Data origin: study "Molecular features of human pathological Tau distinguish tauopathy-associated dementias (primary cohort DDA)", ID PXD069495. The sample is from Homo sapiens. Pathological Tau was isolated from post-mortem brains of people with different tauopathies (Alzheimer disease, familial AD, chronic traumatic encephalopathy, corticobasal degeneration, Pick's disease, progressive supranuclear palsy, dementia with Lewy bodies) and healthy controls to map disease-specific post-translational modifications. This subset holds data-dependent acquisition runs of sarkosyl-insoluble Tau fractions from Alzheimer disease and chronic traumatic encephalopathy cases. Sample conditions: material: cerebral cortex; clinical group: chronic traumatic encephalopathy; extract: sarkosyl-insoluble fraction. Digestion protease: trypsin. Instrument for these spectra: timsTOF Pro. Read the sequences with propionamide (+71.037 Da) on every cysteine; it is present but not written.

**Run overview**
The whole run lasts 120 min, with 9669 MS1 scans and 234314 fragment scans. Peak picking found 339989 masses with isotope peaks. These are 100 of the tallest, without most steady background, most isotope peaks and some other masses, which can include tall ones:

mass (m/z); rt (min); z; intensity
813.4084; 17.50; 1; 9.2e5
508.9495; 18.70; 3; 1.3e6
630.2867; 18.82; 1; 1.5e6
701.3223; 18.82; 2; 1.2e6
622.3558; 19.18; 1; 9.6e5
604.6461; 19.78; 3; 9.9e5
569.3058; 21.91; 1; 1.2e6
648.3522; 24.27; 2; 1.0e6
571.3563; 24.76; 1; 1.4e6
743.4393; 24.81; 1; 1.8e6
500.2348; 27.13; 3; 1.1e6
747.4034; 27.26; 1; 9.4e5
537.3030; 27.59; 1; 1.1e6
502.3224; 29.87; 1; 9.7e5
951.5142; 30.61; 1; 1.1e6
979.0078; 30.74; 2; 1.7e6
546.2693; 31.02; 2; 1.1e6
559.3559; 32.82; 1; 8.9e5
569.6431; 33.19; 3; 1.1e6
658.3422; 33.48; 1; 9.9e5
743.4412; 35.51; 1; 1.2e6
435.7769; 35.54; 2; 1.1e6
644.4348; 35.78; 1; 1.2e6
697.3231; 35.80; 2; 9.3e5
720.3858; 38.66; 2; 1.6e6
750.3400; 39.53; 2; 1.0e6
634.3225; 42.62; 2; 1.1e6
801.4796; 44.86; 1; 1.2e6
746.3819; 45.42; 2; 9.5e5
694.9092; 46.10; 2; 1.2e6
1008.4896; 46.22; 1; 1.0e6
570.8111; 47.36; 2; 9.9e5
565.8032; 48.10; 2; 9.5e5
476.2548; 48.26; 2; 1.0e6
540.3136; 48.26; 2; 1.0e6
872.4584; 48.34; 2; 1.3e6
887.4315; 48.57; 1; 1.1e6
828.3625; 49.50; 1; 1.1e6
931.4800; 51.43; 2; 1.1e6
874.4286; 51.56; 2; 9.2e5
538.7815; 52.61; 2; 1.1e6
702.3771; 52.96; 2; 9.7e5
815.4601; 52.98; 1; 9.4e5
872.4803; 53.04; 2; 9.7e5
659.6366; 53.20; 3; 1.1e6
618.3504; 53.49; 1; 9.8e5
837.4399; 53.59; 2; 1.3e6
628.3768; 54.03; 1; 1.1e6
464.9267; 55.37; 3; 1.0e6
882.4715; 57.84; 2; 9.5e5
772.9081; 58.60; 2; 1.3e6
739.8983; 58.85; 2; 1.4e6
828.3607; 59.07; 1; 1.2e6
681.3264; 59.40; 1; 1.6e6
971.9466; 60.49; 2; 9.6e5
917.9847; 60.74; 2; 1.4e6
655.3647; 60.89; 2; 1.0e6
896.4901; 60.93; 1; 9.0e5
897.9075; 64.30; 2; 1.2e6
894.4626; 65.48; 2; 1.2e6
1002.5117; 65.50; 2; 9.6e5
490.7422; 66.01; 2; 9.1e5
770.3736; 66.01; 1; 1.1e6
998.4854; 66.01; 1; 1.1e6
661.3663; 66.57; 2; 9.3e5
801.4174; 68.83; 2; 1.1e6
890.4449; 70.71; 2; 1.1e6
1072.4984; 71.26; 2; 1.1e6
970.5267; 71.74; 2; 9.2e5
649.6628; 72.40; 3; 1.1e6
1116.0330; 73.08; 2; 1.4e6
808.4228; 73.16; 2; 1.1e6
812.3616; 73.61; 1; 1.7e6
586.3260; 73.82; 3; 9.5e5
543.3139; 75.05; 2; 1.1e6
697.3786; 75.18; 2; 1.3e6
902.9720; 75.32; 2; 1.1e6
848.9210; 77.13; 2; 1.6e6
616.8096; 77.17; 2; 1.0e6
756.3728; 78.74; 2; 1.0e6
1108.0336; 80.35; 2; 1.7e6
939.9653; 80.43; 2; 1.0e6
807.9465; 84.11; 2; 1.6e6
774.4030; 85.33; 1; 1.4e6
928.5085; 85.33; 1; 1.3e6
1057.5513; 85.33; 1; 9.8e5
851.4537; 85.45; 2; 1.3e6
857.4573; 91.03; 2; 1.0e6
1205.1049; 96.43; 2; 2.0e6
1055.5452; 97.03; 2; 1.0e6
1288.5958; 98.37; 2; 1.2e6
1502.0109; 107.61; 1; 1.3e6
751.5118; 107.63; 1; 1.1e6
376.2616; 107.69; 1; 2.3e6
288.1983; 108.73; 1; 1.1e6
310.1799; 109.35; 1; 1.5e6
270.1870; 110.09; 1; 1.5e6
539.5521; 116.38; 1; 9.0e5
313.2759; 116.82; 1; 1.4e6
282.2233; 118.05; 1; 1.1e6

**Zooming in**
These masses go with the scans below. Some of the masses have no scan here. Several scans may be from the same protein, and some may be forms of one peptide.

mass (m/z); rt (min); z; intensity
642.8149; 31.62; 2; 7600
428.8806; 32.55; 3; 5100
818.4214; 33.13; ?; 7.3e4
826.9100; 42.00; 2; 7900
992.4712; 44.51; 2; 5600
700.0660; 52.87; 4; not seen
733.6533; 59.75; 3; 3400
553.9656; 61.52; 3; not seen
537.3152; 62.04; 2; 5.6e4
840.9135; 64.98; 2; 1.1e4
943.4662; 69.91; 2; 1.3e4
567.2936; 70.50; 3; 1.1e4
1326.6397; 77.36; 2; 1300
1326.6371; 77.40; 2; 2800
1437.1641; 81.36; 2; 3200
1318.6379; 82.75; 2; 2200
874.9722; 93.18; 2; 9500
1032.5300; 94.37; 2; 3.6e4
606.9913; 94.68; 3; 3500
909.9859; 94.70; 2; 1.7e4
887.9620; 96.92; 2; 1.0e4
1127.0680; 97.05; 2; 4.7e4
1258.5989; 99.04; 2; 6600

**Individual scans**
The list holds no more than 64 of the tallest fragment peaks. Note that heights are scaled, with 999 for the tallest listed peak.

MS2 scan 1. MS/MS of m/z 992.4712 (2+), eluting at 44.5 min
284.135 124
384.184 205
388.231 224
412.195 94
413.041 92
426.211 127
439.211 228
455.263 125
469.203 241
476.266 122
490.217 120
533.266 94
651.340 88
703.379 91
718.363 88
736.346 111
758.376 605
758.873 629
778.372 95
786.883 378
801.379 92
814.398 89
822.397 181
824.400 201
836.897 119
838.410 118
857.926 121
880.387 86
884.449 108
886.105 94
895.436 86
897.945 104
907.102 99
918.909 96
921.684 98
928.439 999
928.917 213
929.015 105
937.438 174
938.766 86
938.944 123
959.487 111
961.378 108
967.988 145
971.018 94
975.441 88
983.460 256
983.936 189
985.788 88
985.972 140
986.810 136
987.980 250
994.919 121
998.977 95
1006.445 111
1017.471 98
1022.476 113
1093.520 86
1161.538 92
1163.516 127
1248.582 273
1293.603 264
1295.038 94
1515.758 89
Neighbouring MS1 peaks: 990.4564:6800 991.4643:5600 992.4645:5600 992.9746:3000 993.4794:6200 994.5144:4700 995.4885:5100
Peak identities: y4 = 388.231, b6 = 469.203, y7 = 703.379, b9-H2O = 718.363, y15^2 = 758.376, y15^2 iso1 = 758.873, y16-NH3^2 = 778.372, y16^2 = 786.883, y8-H2O = 814.398, y17^2 = 822.397, y19^2 = 928.439, b11 = 937.438, prec-H2O^2 = 983.460, b12-H2O = 1006.445, y11 = 1161.538, y12 = 1248.582, y15 = 1515.758
Peptide candidates:
  GAPDAGPGLSNSQELDSGVGR (fairly confident)
Protein: PDZ domain-containing protein 4 (PDZD4, Q76G19)

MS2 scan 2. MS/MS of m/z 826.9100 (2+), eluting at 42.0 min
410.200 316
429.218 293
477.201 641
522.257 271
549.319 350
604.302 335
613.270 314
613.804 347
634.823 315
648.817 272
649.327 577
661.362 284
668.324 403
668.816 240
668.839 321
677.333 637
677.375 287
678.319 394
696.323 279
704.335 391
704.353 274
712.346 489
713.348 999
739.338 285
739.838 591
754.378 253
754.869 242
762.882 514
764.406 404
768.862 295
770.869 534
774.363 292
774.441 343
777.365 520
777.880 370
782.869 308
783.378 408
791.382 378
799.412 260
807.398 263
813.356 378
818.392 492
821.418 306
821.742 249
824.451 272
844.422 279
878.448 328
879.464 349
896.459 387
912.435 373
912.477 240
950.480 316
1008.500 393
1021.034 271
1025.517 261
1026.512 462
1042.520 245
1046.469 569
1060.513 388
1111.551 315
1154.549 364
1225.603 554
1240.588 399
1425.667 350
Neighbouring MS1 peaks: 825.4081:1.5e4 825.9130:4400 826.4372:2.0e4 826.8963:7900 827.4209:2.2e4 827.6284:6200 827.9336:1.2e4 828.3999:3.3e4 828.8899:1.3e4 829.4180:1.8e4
Peak identities: b5-H2O = 410.200, y11-H2O^2 = 604.302, y13-H2O^2 = 668.324, y13-NH3^2 = 668.816, y13^2 = 677.333, prec-NH3^2 = 818.392, y8 = 912.435, y9-NH3 = 1008.500, y9 = 1025.517, y11 = 1225.603
Peptide candidates:
  LADAGEALTFPEGYAK (tentative)
Protein: BPI fold-containing family B member 6 (BPIFB6, Q8NFQ5), if the peptide is right

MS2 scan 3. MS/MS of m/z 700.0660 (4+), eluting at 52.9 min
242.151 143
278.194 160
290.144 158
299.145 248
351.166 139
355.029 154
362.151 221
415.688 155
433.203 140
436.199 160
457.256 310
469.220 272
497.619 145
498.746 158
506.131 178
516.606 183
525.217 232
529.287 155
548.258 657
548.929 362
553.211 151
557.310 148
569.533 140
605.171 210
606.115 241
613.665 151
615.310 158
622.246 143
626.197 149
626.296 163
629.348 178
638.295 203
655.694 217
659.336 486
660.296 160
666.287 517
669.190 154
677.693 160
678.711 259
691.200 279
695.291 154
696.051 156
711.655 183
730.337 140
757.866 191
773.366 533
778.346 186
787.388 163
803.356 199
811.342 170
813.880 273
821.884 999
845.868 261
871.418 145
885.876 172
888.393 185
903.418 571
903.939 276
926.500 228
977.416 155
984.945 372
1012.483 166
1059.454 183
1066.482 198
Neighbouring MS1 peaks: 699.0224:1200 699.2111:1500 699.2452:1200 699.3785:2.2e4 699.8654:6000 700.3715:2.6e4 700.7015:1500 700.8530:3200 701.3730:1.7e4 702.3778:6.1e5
Peak identities: internal-PSFH = 469.220, y14^3 = 548.258, b5 = 553.211, a6 = 638.295, y6 = 659.336, b6 = 666.287, y7 = 773.366, b13-H2O^2 = 803.356, b7-H2O = 811.342, y14^2 = 821.884, y15^2 = 903.418, y16^2 = 984.945, y17^2 = 1066.482
Peptide candidates:
  YSAGCIYYYPSFHYTHNPSQAEK (fairly confident)
Protein: Protein transport protein Sec24B (SEC24B, O95487)

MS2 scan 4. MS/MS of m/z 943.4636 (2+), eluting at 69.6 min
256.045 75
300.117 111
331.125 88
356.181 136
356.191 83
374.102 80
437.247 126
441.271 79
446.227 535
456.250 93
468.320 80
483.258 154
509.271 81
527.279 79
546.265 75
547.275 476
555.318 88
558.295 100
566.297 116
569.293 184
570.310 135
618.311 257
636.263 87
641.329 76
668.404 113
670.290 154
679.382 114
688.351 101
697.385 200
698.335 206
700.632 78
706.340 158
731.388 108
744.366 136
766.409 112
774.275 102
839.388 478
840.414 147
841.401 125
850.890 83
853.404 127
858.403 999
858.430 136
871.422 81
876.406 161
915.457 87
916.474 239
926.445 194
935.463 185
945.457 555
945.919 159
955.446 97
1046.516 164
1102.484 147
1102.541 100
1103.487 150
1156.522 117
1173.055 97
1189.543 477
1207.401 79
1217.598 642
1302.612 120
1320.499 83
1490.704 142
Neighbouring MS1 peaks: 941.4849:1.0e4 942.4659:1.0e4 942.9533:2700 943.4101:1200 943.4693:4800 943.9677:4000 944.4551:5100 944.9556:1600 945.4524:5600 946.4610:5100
Peak identities: b5 = 483.258, internal-PQSTI = 527.279, b6-H2O = 566.297, y5 = 670.290, b7-H2O = 679.382, b7 = 697.385, b8-H2O = 766.409, y7 = 840.414, y15^2 = 858.403, y8 = 955.446, b10 = 1046.516, y9 = 1102.484, y9 iso1 = 1103.487, y10 = 1189.543, y11 = 1302.612, y13 = 1490.704
Peptide candidates:
  GLPQSTISFDGIYANM(+15.99)R (confident)
Protein: Ataxin-2 (ATXN2, Q99700)

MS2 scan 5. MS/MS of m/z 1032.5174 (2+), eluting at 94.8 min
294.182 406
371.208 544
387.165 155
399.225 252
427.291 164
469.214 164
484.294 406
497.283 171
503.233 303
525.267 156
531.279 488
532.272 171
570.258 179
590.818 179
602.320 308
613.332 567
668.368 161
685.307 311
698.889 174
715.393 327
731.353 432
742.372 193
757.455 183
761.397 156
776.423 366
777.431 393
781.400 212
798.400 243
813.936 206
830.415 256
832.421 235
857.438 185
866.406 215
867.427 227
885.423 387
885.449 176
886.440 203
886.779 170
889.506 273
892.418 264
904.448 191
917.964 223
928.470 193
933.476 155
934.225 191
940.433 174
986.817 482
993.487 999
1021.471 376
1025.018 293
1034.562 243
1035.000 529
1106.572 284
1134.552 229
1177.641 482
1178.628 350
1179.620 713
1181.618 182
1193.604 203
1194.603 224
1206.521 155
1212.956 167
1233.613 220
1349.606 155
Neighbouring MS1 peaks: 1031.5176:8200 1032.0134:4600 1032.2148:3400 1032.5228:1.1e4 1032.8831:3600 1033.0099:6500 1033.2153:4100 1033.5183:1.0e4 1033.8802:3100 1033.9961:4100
Peak identities: b3 = 371.208, b4 = 484.294, y5 = 531.279, y6 = 602.320, b5 = 613.332, y7 = 715.393, b6 = 742.372, y8 = 830.415, b8-H2O = 940.433, y9 = 993.487, y10 = 1106.572, y11 = 1193.604, y11 iso1 = 1194.603, b11 = 1349.606
Peptide candidates:
  AWLLEEESLYDLAASEPK (confident)
Protein: PDZ domain-containing protein 4 (PDZD4, Q76G19)

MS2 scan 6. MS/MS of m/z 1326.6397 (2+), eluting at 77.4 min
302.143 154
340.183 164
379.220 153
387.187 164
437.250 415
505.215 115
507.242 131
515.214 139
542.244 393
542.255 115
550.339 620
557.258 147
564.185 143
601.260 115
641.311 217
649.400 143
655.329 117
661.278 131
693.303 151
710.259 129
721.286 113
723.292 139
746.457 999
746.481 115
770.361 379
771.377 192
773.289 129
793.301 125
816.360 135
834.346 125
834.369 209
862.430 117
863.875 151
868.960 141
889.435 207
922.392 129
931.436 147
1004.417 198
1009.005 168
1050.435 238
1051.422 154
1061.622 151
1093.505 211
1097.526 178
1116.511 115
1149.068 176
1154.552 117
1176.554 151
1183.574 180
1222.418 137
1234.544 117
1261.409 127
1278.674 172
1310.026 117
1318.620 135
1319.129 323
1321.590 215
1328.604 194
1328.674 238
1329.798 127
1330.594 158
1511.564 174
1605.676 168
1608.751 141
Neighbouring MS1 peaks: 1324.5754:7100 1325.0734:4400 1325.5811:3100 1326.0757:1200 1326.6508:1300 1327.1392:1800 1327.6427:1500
Peak identities: internal-GDTL = 387.187, y3 = 437.250, b6 = 505.215, y4 = 550.339, y5 = 649.400, b8 = 721.286, y6 = 746.457, b9-H2O = 816.360, b9 = 834.369, b11 = 1050.435, y21^2 = 1176.554
Peptide candidates:
  AAASM(+15.99)GDTLSEQQLGDSDIPVIVYR (fairly confident)
Protein: Arf-GAP with Rho-GAP domain, ANK repeat and PH domain-containing protein 1 (ARAP1, Q96P48)

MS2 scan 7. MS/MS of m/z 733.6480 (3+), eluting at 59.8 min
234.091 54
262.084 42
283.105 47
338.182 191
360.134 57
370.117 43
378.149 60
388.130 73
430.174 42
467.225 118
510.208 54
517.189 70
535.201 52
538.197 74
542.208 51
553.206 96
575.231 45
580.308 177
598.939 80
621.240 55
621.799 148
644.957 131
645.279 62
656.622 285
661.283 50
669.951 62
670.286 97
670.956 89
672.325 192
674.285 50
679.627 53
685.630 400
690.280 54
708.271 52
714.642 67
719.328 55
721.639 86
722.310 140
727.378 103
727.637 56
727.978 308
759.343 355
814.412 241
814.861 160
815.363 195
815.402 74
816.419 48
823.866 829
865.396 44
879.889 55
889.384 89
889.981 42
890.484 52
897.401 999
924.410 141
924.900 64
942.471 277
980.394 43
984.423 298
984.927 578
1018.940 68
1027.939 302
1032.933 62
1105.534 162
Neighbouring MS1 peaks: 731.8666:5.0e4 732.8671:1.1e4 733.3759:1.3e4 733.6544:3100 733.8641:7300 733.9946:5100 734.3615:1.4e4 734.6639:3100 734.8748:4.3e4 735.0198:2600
Peak identities: internal-SC-CO = 234.091, internal-SC = 262.084, y2 = 338.182, b4-H2O = 388.130, y3 = 467.225, b5-H2O = 535.201, internal-SCFE = 538.197, b5 = 553.206, y4 = 580.308, y9^2 = 621.799, y14^3 = 656.622, y10^2 = 672.325, y15^3 = 685.630, y16^3 = 714.642, y5 = 727.378, prec-H2O^3 = 727.637, prec-NH3^3 = 727.978, y11^2 = 759.343, y6 = 814.412, y12-H2O^2 = 814.861, y12-H2O^2 iso1 = 815.363, y12^2 = 823.866, y13^2 = 897.401, y7 = 942.471, y14^2 = 984.423, y14^2 iso1 = 984.927, y15-H2O^2 = 1018.940, y15^2 = 1027.939, y8 = 1105.534
Peptide candidates:
  GSSCFECTHYQSFLEYR (confident)
Protein: Catechol O-methyltransferase (COMT, P21964)

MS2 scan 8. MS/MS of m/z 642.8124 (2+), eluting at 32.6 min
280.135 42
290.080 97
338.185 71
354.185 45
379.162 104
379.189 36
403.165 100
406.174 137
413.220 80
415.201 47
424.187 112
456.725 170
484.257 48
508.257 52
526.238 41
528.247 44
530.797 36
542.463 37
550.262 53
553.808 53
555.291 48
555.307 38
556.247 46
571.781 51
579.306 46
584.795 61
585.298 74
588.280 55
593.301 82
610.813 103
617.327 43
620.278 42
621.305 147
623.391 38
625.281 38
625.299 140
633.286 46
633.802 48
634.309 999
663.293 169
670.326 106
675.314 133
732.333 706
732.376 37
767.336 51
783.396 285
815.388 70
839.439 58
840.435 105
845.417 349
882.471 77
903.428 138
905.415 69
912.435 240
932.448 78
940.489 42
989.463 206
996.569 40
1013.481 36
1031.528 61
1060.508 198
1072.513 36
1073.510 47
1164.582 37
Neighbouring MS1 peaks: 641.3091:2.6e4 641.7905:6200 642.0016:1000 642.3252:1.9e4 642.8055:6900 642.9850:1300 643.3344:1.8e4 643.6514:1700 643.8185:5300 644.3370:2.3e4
Peak identities: b2 = 290.080, b3 = 403.165, y3 = 413.220, y4 = 484.257, y5 = 555.291, prec-H2O^2 = 633.802, prec-NH3^2 = 634.309, y6 = 670.326, y7 = 783.396, y8 = 882.471
Peptide candidates:
  CDLVLDAAHEK (confident)
Protein: Ataxin-2 (ATXN2, Q99700)

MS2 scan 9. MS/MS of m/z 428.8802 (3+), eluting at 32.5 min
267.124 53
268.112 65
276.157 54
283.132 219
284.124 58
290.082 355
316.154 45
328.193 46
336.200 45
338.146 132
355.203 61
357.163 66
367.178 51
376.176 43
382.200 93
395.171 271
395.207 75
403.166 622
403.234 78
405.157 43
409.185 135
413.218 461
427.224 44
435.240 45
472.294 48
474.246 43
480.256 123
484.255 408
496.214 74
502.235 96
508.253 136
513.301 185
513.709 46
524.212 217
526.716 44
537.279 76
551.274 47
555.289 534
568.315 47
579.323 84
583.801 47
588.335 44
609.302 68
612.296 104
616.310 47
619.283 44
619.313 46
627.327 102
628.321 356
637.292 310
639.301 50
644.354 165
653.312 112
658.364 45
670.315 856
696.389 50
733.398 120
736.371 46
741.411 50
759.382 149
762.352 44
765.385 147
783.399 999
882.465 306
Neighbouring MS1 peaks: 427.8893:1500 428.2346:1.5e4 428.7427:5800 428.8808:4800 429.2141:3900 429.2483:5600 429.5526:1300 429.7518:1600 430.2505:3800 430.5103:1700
The same neutral mass as scan 8, in a different charge state and at about the same time. The peaks in common include scan 8's b2, b3, y3, y4, y5, y6, y7 and y8.
Peak identities: y2 = 276.157, b2 = 290.082, internal-AHE = 338.146, internal-DAAH = 395.171, y3-H2O = 395.207, b3 = 403.166, internal-AAHE = 409.185, y3 = 413.218, y4 = 484.255, b4 = 502.235, y5-H2O = 537.279, y5 = 555.289, y6 = 670.315, y7-H2O = 765.385, y7 = 783.399, y8 = 882.465
Peptide candidates:
  CDLVLDAAHEK (confident)
Protein: Ataxin-2 (ATXN2, Q99700)

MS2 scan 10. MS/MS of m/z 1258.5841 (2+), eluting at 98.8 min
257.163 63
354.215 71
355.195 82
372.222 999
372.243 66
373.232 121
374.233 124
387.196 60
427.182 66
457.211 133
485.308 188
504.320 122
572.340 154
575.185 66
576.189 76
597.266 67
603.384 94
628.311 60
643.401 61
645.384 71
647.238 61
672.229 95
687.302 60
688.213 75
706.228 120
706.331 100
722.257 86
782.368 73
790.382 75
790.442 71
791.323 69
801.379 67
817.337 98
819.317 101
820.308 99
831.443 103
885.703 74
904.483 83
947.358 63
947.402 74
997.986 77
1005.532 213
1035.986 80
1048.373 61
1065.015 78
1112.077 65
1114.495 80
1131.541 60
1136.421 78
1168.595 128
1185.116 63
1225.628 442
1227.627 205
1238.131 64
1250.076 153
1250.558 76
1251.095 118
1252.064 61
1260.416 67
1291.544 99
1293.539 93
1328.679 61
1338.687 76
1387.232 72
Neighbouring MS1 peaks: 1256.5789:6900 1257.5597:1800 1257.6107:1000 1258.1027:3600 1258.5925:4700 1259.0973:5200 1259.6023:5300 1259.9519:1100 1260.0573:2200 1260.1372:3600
Peak identities: y3-NH3 = 355.195, y3 = 372.222, y4 = 485.308, y5 = 572.340, b5 = 575.185, b6 = 722.257, y7 = 790.442, b7-H2O = 817.337, y8 = 904.483, b8-NH3 = 947.358, y9 = 1005.532, y10 = 1168.595, y11 = 1225.628, prec-NH3^2 = 1250.076, b11 = 1291.544, y12 = 1338.687
Peptide candidates:
  GCDNNFIEDVLGYTNFASIPQK (confident)
Protein: Protein transport protein Sec24B (SEC24B, O95487)

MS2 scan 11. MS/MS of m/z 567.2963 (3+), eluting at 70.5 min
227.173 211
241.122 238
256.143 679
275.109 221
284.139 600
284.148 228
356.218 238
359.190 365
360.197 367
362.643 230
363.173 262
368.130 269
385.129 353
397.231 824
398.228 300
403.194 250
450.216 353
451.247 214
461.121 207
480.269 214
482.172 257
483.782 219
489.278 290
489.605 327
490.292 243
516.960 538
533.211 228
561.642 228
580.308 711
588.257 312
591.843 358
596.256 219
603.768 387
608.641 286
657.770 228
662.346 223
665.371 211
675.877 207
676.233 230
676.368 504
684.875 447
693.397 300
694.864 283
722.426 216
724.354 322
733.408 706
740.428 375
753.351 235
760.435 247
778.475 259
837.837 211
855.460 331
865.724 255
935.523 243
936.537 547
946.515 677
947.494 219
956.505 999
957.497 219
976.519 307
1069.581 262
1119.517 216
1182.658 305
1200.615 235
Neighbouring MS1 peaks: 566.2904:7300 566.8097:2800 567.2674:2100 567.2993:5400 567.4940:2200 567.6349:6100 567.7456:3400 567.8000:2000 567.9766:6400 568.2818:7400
Peak identities: no assignments
Peptide candidates: unassigned

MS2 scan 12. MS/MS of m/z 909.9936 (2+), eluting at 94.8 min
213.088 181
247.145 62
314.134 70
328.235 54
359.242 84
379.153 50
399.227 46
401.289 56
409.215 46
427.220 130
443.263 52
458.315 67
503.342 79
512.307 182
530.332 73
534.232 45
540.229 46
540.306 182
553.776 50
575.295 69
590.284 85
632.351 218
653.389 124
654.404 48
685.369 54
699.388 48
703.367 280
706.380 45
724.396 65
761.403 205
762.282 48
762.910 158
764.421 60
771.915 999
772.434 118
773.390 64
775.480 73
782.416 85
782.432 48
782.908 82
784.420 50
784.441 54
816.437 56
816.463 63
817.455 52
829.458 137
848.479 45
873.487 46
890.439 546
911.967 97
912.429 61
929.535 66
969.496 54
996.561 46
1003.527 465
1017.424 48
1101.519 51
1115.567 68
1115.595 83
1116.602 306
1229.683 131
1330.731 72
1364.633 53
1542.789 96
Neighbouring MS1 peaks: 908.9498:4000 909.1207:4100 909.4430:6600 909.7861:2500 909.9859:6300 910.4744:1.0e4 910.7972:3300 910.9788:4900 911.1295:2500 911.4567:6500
Peak identities: internal-PD = 213.088, internal-PDT = 314.134, y3 = 401.289, internal-LPDT = 427.220, y4 = 458.315, internal-PDTLL = 540.306, b5 = 590.284, y5 = 632.351, internal-PDTLLL = 653.389, b6-H2O = 685.369, b6 = 703.367, y6 = 761.403, y13-H2O^2 = 762.910, y13^2 = 771.915, b7 = 816.463, y7 = 890.439, b8 = 929.535, y8 = 1003.527, y9 = 1116.602, y10 = 1229.683, y11 = 1330.731, y13 = 1542.789
Peptide candidates:
  YLPDTLLLEECGLLR (confident)
Protein: Catechol O-methyltransferase (COMT, P21964)

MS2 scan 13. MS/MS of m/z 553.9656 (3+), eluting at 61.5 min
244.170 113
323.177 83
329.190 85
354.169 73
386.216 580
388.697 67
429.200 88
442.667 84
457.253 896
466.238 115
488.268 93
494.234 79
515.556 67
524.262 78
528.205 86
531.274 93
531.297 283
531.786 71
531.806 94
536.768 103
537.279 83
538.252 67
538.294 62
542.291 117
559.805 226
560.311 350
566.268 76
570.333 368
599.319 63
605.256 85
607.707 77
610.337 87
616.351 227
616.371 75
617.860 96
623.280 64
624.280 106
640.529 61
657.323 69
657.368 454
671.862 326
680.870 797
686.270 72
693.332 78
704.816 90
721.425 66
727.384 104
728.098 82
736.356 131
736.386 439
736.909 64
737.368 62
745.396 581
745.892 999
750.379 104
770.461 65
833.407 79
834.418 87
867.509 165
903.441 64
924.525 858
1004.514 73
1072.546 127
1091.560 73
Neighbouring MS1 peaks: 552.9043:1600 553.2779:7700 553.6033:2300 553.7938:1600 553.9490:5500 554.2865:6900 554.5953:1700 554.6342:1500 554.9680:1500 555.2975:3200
Peak identities: y3 = 329.190, y4 = 386.216, b4 = 429.200, y5 = 457.253, b5-H2O = 524.262, y11^2 = 531.297, b11-H2O^2 = 536.768, b5 = 542.291, y12^2 = 559.805, y6 = 570.333, y13^2 = 616.351, y7 = 657.368, y14-H2O^2 = 671.862, y14^2 = 680.870, b7 = 736.356, y15-H2O^2 = 736.386, y15^2 = 745.396, y15^2 iso1 = 745.892, y8 = 770.461, y9 = 867.509, y10 = 924.525, b11-H2O = 1072.546
Peptide candidates:
  GLEELGHGPLSLAGGPR (confident)
Protein: PDZ domain-containing protein 4 (PDZD4, Q76G19)

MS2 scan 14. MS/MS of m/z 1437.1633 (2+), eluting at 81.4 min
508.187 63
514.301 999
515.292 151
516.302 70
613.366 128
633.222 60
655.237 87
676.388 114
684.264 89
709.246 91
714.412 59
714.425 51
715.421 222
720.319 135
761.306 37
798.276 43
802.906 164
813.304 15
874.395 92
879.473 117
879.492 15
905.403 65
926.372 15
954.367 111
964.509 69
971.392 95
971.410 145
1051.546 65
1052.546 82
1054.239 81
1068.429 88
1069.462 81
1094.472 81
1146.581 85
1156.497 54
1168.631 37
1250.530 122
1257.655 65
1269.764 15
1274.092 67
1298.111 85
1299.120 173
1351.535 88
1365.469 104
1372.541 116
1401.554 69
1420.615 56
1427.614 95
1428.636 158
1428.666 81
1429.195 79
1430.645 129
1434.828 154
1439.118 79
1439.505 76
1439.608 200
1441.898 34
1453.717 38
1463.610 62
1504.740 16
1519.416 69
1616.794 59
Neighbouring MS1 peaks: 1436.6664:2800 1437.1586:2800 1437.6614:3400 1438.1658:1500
Peak identities: y4 = 514.301, y5 = 613.366, b5-NH3 = 633.222, y6 = 714.412, y6 iso1 = 715.421, b6 = 813.304, y8 = 964.509, y9 = 1051.546, y9 iso1 = 1052.546, y23^2 = 1298.111, y13 = 1453.717, y14 = 1616.794
Peptide candidates:
  YNEENYGVVSTYDSSLSSYTVPLER picked at isotope +1 (doubtful)
  YN(+0.98)EENYGVVSTYDSSLSSYTVPLER (doubtful)
  YNEEN(+0.98)YGVVSTYDSSLSSYTVPLER (doubtful)
Protein: Ataxin-2 (ATXN2, Q99700), if the peptide is right

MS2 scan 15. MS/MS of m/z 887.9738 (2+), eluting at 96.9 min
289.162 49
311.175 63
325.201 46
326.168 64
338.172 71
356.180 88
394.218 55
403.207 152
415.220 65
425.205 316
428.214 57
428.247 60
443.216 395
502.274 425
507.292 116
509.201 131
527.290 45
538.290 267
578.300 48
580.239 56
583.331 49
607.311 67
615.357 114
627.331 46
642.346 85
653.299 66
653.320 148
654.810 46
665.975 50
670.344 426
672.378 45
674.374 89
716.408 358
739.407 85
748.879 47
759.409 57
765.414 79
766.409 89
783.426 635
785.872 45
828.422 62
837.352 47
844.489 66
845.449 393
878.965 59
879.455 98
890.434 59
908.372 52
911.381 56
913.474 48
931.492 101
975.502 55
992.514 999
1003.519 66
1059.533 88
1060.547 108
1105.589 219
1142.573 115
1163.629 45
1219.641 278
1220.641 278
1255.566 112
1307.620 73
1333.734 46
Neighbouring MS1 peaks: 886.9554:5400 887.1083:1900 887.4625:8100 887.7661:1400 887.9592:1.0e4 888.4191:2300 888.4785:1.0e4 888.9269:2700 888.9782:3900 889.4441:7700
Peak identities: y2 = 289.162, y3 = 403.207, b6 = 527.290, y6 = 716.408, b8-H2O = 765.414, b8-NH3 = 766.409, b8 = 783.426, y7-NH3 = 828.422, y7 = 845.449, prec-H2O^2 = 878.965, prec-NH3^2 = 879.455, b9-NH3 = 913.474, y8-NH3 = 975.502, y8 = 992.514, b10 = 1059.533
Peptide candidates:
  VAAIGDQKFEVITNNR (tentative)
Protein: Arf-GAP with Rho-GAP domain, ANK repeat and PH domain-containing protein 1 (ARAP1, Q96P48), if the peptide is right

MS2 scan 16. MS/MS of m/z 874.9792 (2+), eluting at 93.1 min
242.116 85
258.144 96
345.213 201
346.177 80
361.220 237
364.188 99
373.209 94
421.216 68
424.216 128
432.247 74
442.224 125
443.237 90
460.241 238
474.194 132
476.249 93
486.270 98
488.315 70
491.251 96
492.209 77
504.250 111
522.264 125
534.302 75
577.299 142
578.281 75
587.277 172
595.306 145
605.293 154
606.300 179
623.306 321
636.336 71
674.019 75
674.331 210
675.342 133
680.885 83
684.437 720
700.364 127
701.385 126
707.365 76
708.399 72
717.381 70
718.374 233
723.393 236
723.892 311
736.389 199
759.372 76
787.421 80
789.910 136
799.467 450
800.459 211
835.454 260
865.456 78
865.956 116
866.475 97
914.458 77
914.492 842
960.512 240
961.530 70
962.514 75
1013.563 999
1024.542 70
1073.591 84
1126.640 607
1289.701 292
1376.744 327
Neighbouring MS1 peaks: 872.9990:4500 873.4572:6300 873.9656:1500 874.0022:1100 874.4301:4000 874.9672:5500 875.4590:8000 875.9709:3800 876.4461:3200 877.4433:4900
Peak identities: b3-H2O = 242.116, internal-GLS = 258.144, a4 = 345.213, internal-LSY-H2O = 346.177, y3 = 361.220, internal-LSY = 364.188, b4 = 373.209, a5 = 432.247, b5-H2O = 442.224, b5 = 460.241, internal-YLVD = 491.251, a6 = 595.306, b6-H2O = 605.293, b6 = 623.306, y6 = 684.437, b7-H2O = 718.374, b7 = 736.389, y7 = 799.467, b8 = 835.454, y8 = 914.492, y9 = 1013.563, y10 = 1126.640, y11 = 1289.701, y12 = 1376.744
Peptide candidates:
  TTGLSYLVDDPLLSVR (confident)
Protein: A-type voltage-gated potassium channel KCND3 (KCND3, Q9UK17)

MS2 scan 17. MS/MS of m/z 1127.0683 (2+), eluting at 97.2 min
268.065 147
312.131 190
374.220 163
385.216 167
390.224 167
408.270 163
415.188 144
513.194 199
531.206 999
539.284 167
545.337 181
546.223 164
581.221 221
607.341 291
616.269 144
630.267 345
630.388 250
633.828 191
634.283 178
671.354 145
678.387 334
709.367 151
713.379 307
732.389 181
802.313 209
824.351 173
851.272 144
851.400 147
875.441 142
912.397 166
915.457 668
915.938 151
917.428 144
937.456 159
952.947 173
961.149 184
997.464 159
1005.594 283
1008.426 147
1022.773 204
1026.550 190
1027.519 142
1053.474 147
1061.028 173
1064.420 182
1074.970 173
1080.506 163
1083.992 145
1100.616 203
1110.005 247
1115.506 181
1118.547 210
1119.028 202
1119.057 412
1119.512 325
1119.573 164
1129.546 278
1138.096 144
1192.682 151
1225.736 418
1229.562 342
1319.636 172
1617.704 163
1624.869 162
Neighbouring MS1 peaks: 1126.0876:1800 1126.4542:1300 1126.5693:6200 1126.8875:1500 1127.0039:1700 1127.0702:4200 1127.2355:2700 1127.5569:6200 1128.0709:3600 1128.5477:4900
Peak identities: no assignments
Peptide candidates: no confident match

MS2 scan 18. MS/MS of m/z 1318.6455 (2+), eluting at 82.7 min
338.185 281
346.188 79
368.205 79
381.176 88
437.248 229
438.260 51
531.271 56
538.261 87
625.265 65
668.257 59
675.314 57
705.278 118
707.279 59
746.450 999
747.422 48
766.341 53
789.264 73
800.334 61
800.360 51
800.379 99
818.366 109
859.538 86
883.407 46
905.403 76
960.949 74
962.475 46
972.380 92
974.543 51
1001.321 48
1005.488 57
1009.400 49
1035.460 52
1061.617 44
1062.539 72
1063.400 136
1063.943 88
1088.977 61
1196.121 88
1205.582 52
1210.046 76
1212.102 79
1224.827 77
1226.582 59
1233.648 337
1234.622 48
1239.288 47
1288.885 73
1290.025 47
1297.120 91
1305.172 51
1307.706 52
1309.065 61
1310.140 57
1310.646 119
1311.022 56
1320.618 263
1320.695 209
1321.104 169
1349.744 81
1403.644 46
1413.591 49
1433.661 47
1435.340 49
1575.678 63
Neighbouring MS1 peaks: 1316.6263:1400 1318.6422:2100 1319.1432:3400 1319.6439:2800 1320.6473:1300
Compared with scan 6, this peptide measures about 15.99 Da lighter. Recurring here: scan 6's y3 and y6. Shifted by that mass: scan 6's b9 to 818.366.
Peak identities: y2 = 338.185, y3 = 437.248, b8 = 705.278, y6 = 746.450, b9-H2O = 800.360, b9 = 818.366, y7 = 859.538, b10 = 905.403, y9 = 1061.617, y22^2 = 1212.102, y11 = 1233.648, prec-NH3^2 = 1310.140, prec-NH3^2 iso1 = 1310.646, b14 = 1403.644, b16 = 1575.678
Peptide candidates:
  AAASMGDTLSEQQLGDSDIPVIVYR (fairly confident)
Protein: Arf-GAP with Rho-GAP domain, ANK repeat and PH domain-containing protein 1 (ARAP1, Q96P48)

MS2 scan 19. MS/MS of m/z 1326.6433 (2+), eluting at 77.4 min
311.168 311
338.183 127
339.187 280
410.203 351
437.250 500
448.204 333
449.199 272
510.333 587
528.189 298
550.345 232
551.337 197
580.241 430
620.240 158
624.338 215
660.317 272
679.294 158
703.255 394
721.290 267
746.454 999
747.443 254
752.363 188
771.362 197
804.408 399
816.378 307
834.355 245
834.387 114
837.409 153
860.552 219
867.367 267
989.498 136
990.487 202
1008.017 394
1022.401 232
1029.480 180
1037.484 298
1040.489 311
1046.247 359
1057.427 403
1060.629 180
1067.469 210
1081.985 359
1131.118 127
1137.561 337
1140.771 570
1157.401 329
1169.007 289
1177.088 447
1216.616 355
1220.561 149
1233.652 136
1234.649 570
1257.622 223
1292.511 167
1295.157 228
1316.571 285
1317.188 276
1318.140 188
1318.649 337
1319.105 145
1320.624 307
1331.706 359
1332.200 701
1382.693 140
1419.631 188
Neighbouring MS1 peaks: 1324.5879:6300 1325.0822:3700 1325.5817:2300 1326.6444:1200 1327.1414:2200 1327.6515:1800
Same precursor as scan 6 and at about the same time. Shared peaks include that scan's b8, b9, y3, y4 and y6.
Peak identities: y2 = 338.183, y3 = 437.250, y4 = 550.345, b7 = 620.240, b8 = 721.290, y6 = 746.454, b9 = 834.355, y18-H2O^2 = 1008.017, y11-NH3 = 1216.616, y11 = 1233.652, prec-NH3^2 = 1318.140, prec-NH3^2 iso1 = 1318.649, b14 = 1419.631
Peptide candidates:
  AAASM(+15.99)GDTLSEQQLGDSDIPVIVYR (fairly confident)
Protein: Arf-GAP with Rho-GAP domain, ANK repeat and PH domain-containing protein 1 (ARAP1, Q96P48)

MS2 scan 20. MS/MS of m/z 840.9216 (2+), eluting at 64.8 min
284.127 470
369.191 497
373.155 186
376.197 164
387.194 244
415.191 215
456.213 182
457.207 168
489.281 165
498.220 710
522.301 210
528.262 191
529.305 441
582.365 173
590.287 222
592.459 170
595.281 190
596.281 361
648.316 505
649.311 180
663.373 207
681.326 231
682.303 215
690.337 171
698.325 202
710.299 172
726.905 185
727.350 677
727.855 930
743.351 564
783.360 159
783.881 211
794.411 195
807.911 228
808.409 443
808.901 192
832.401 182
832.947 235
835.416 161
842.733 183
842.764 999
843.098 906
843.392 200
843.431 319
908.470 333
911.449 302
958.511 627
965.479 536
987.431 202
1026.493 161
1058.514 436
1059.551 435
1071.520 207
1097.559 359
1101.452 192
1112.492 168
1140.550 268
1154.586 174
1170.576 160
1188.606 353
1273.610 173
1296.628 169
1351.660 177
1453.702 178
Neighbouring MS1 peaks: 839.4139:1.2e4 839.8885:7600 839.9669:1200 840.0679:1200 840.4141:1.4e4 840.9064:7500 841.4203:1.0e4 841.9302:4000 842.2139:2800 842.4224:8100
Peak identities: b4 = 387.194, b5-H2O = 456.213, y4 = 489.281, b7-H2O = 698.325, y7 = 794.411, prec-NH3^2 = 832.401, y8 = 908.470, y9 = 965.479, y13 = 1351.660
Peptide candidates:
  ESIGSELGNSFASNIR (fairly confident)
Protein: Zinc finger MYM-type protein 4 (ZMYM4, Q5VZL5)

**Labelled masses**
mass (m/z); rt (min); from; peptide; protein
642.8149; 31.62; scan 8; CDLVLDAAHEK; ATXN2
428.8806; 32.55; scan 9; CDLVLDAAHEK; ATXN2
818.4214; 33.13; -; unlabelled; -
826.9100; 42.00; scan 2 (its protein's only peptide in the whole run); LADAGEALTFPEGYAK (only a guess); BPIFB6, if the peptide is right (rests on one peptide)
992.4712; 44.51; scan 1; GAPDAGPGLSNSQELDSGVGR; PDZD4
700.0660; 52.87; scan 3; YSAGCIYYYPSFHYTHNPSQAEK; SEC24B
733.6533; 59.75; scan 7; GSSCFECTHYQSFLEYR; COMT
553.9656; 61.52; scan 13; GLEELGHGPLSLAGGPR; PDZD4
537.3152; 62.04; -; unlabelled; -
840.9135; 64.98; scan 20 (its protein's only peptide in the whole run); ESIGSELGNSFASNIR; ZMYM4 (rests on one peptide)
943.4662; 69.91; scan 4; GLPQSTISFDGIYANM(+15.99)R; ATXN2
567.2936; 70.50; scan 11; unlabelled; -
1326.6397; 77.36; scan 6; AAASM(+15.99)GDTLSEQQLGDSDIPVIVYR; ARAP1
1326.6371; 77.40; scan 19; AAASM(+15.99)GDTLSEQQLGDSDIPVIVYR; ARAP1
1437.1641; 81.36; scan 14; YNEENYGVVSTYDSSLSSYTVPLER picked at isotope +1 (only a guess); ATXN2, if the peptide is right
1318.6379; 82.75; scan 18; AAASMGDTLSEQQLGDSDIPVIVYR; ARAP1
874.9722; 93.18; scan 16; TTGLSYLVDDPLLSVR; KCND3
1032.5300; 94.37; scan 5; AWLLEEESLYDLAASEPK; PDZD4
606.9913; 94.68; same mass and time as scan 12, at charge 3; YLPDTLLLEECGLLR; COMT
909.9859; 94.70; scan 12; YLPDTLLLEECGLLR; COMT
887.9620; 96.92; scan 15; VAAIGDQKFEVITNNR (uncertain); ARAP1, if the peptide is right
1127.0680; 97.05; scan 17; unlabelled; -
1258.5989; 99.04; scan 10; GCDNNFIEDVLGYTNFASIPQK; SEC24B

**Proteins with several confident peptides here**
- Scans 1, 5 and 13: 3 peptides of PDZ domain-containing protein 4 (PDZD4, Q76G19). These scans cover residues 262-282, 432-449 and 592-608 of its 769 residues.
- Scans 3 and 10: 2 peptides of Protein transport protein Sec24B (SEC24B, O95487). These scans cover residues 883-905 and 1174-1195 of its 1268 residues.
- Scans 4, 8 and 9: 2 peptides of Ataxin-2 (ATXN2, Q99700). These scans cover residues 251-267 and 301-311 of its 1313 residues. Scan 14 may belong here too.
- Scans 7 and 12: 2 peptides of Catechol O-methyltransferase (COMT, P21964). These scans cover residues 197-211 and 235-251 of its 271 residues.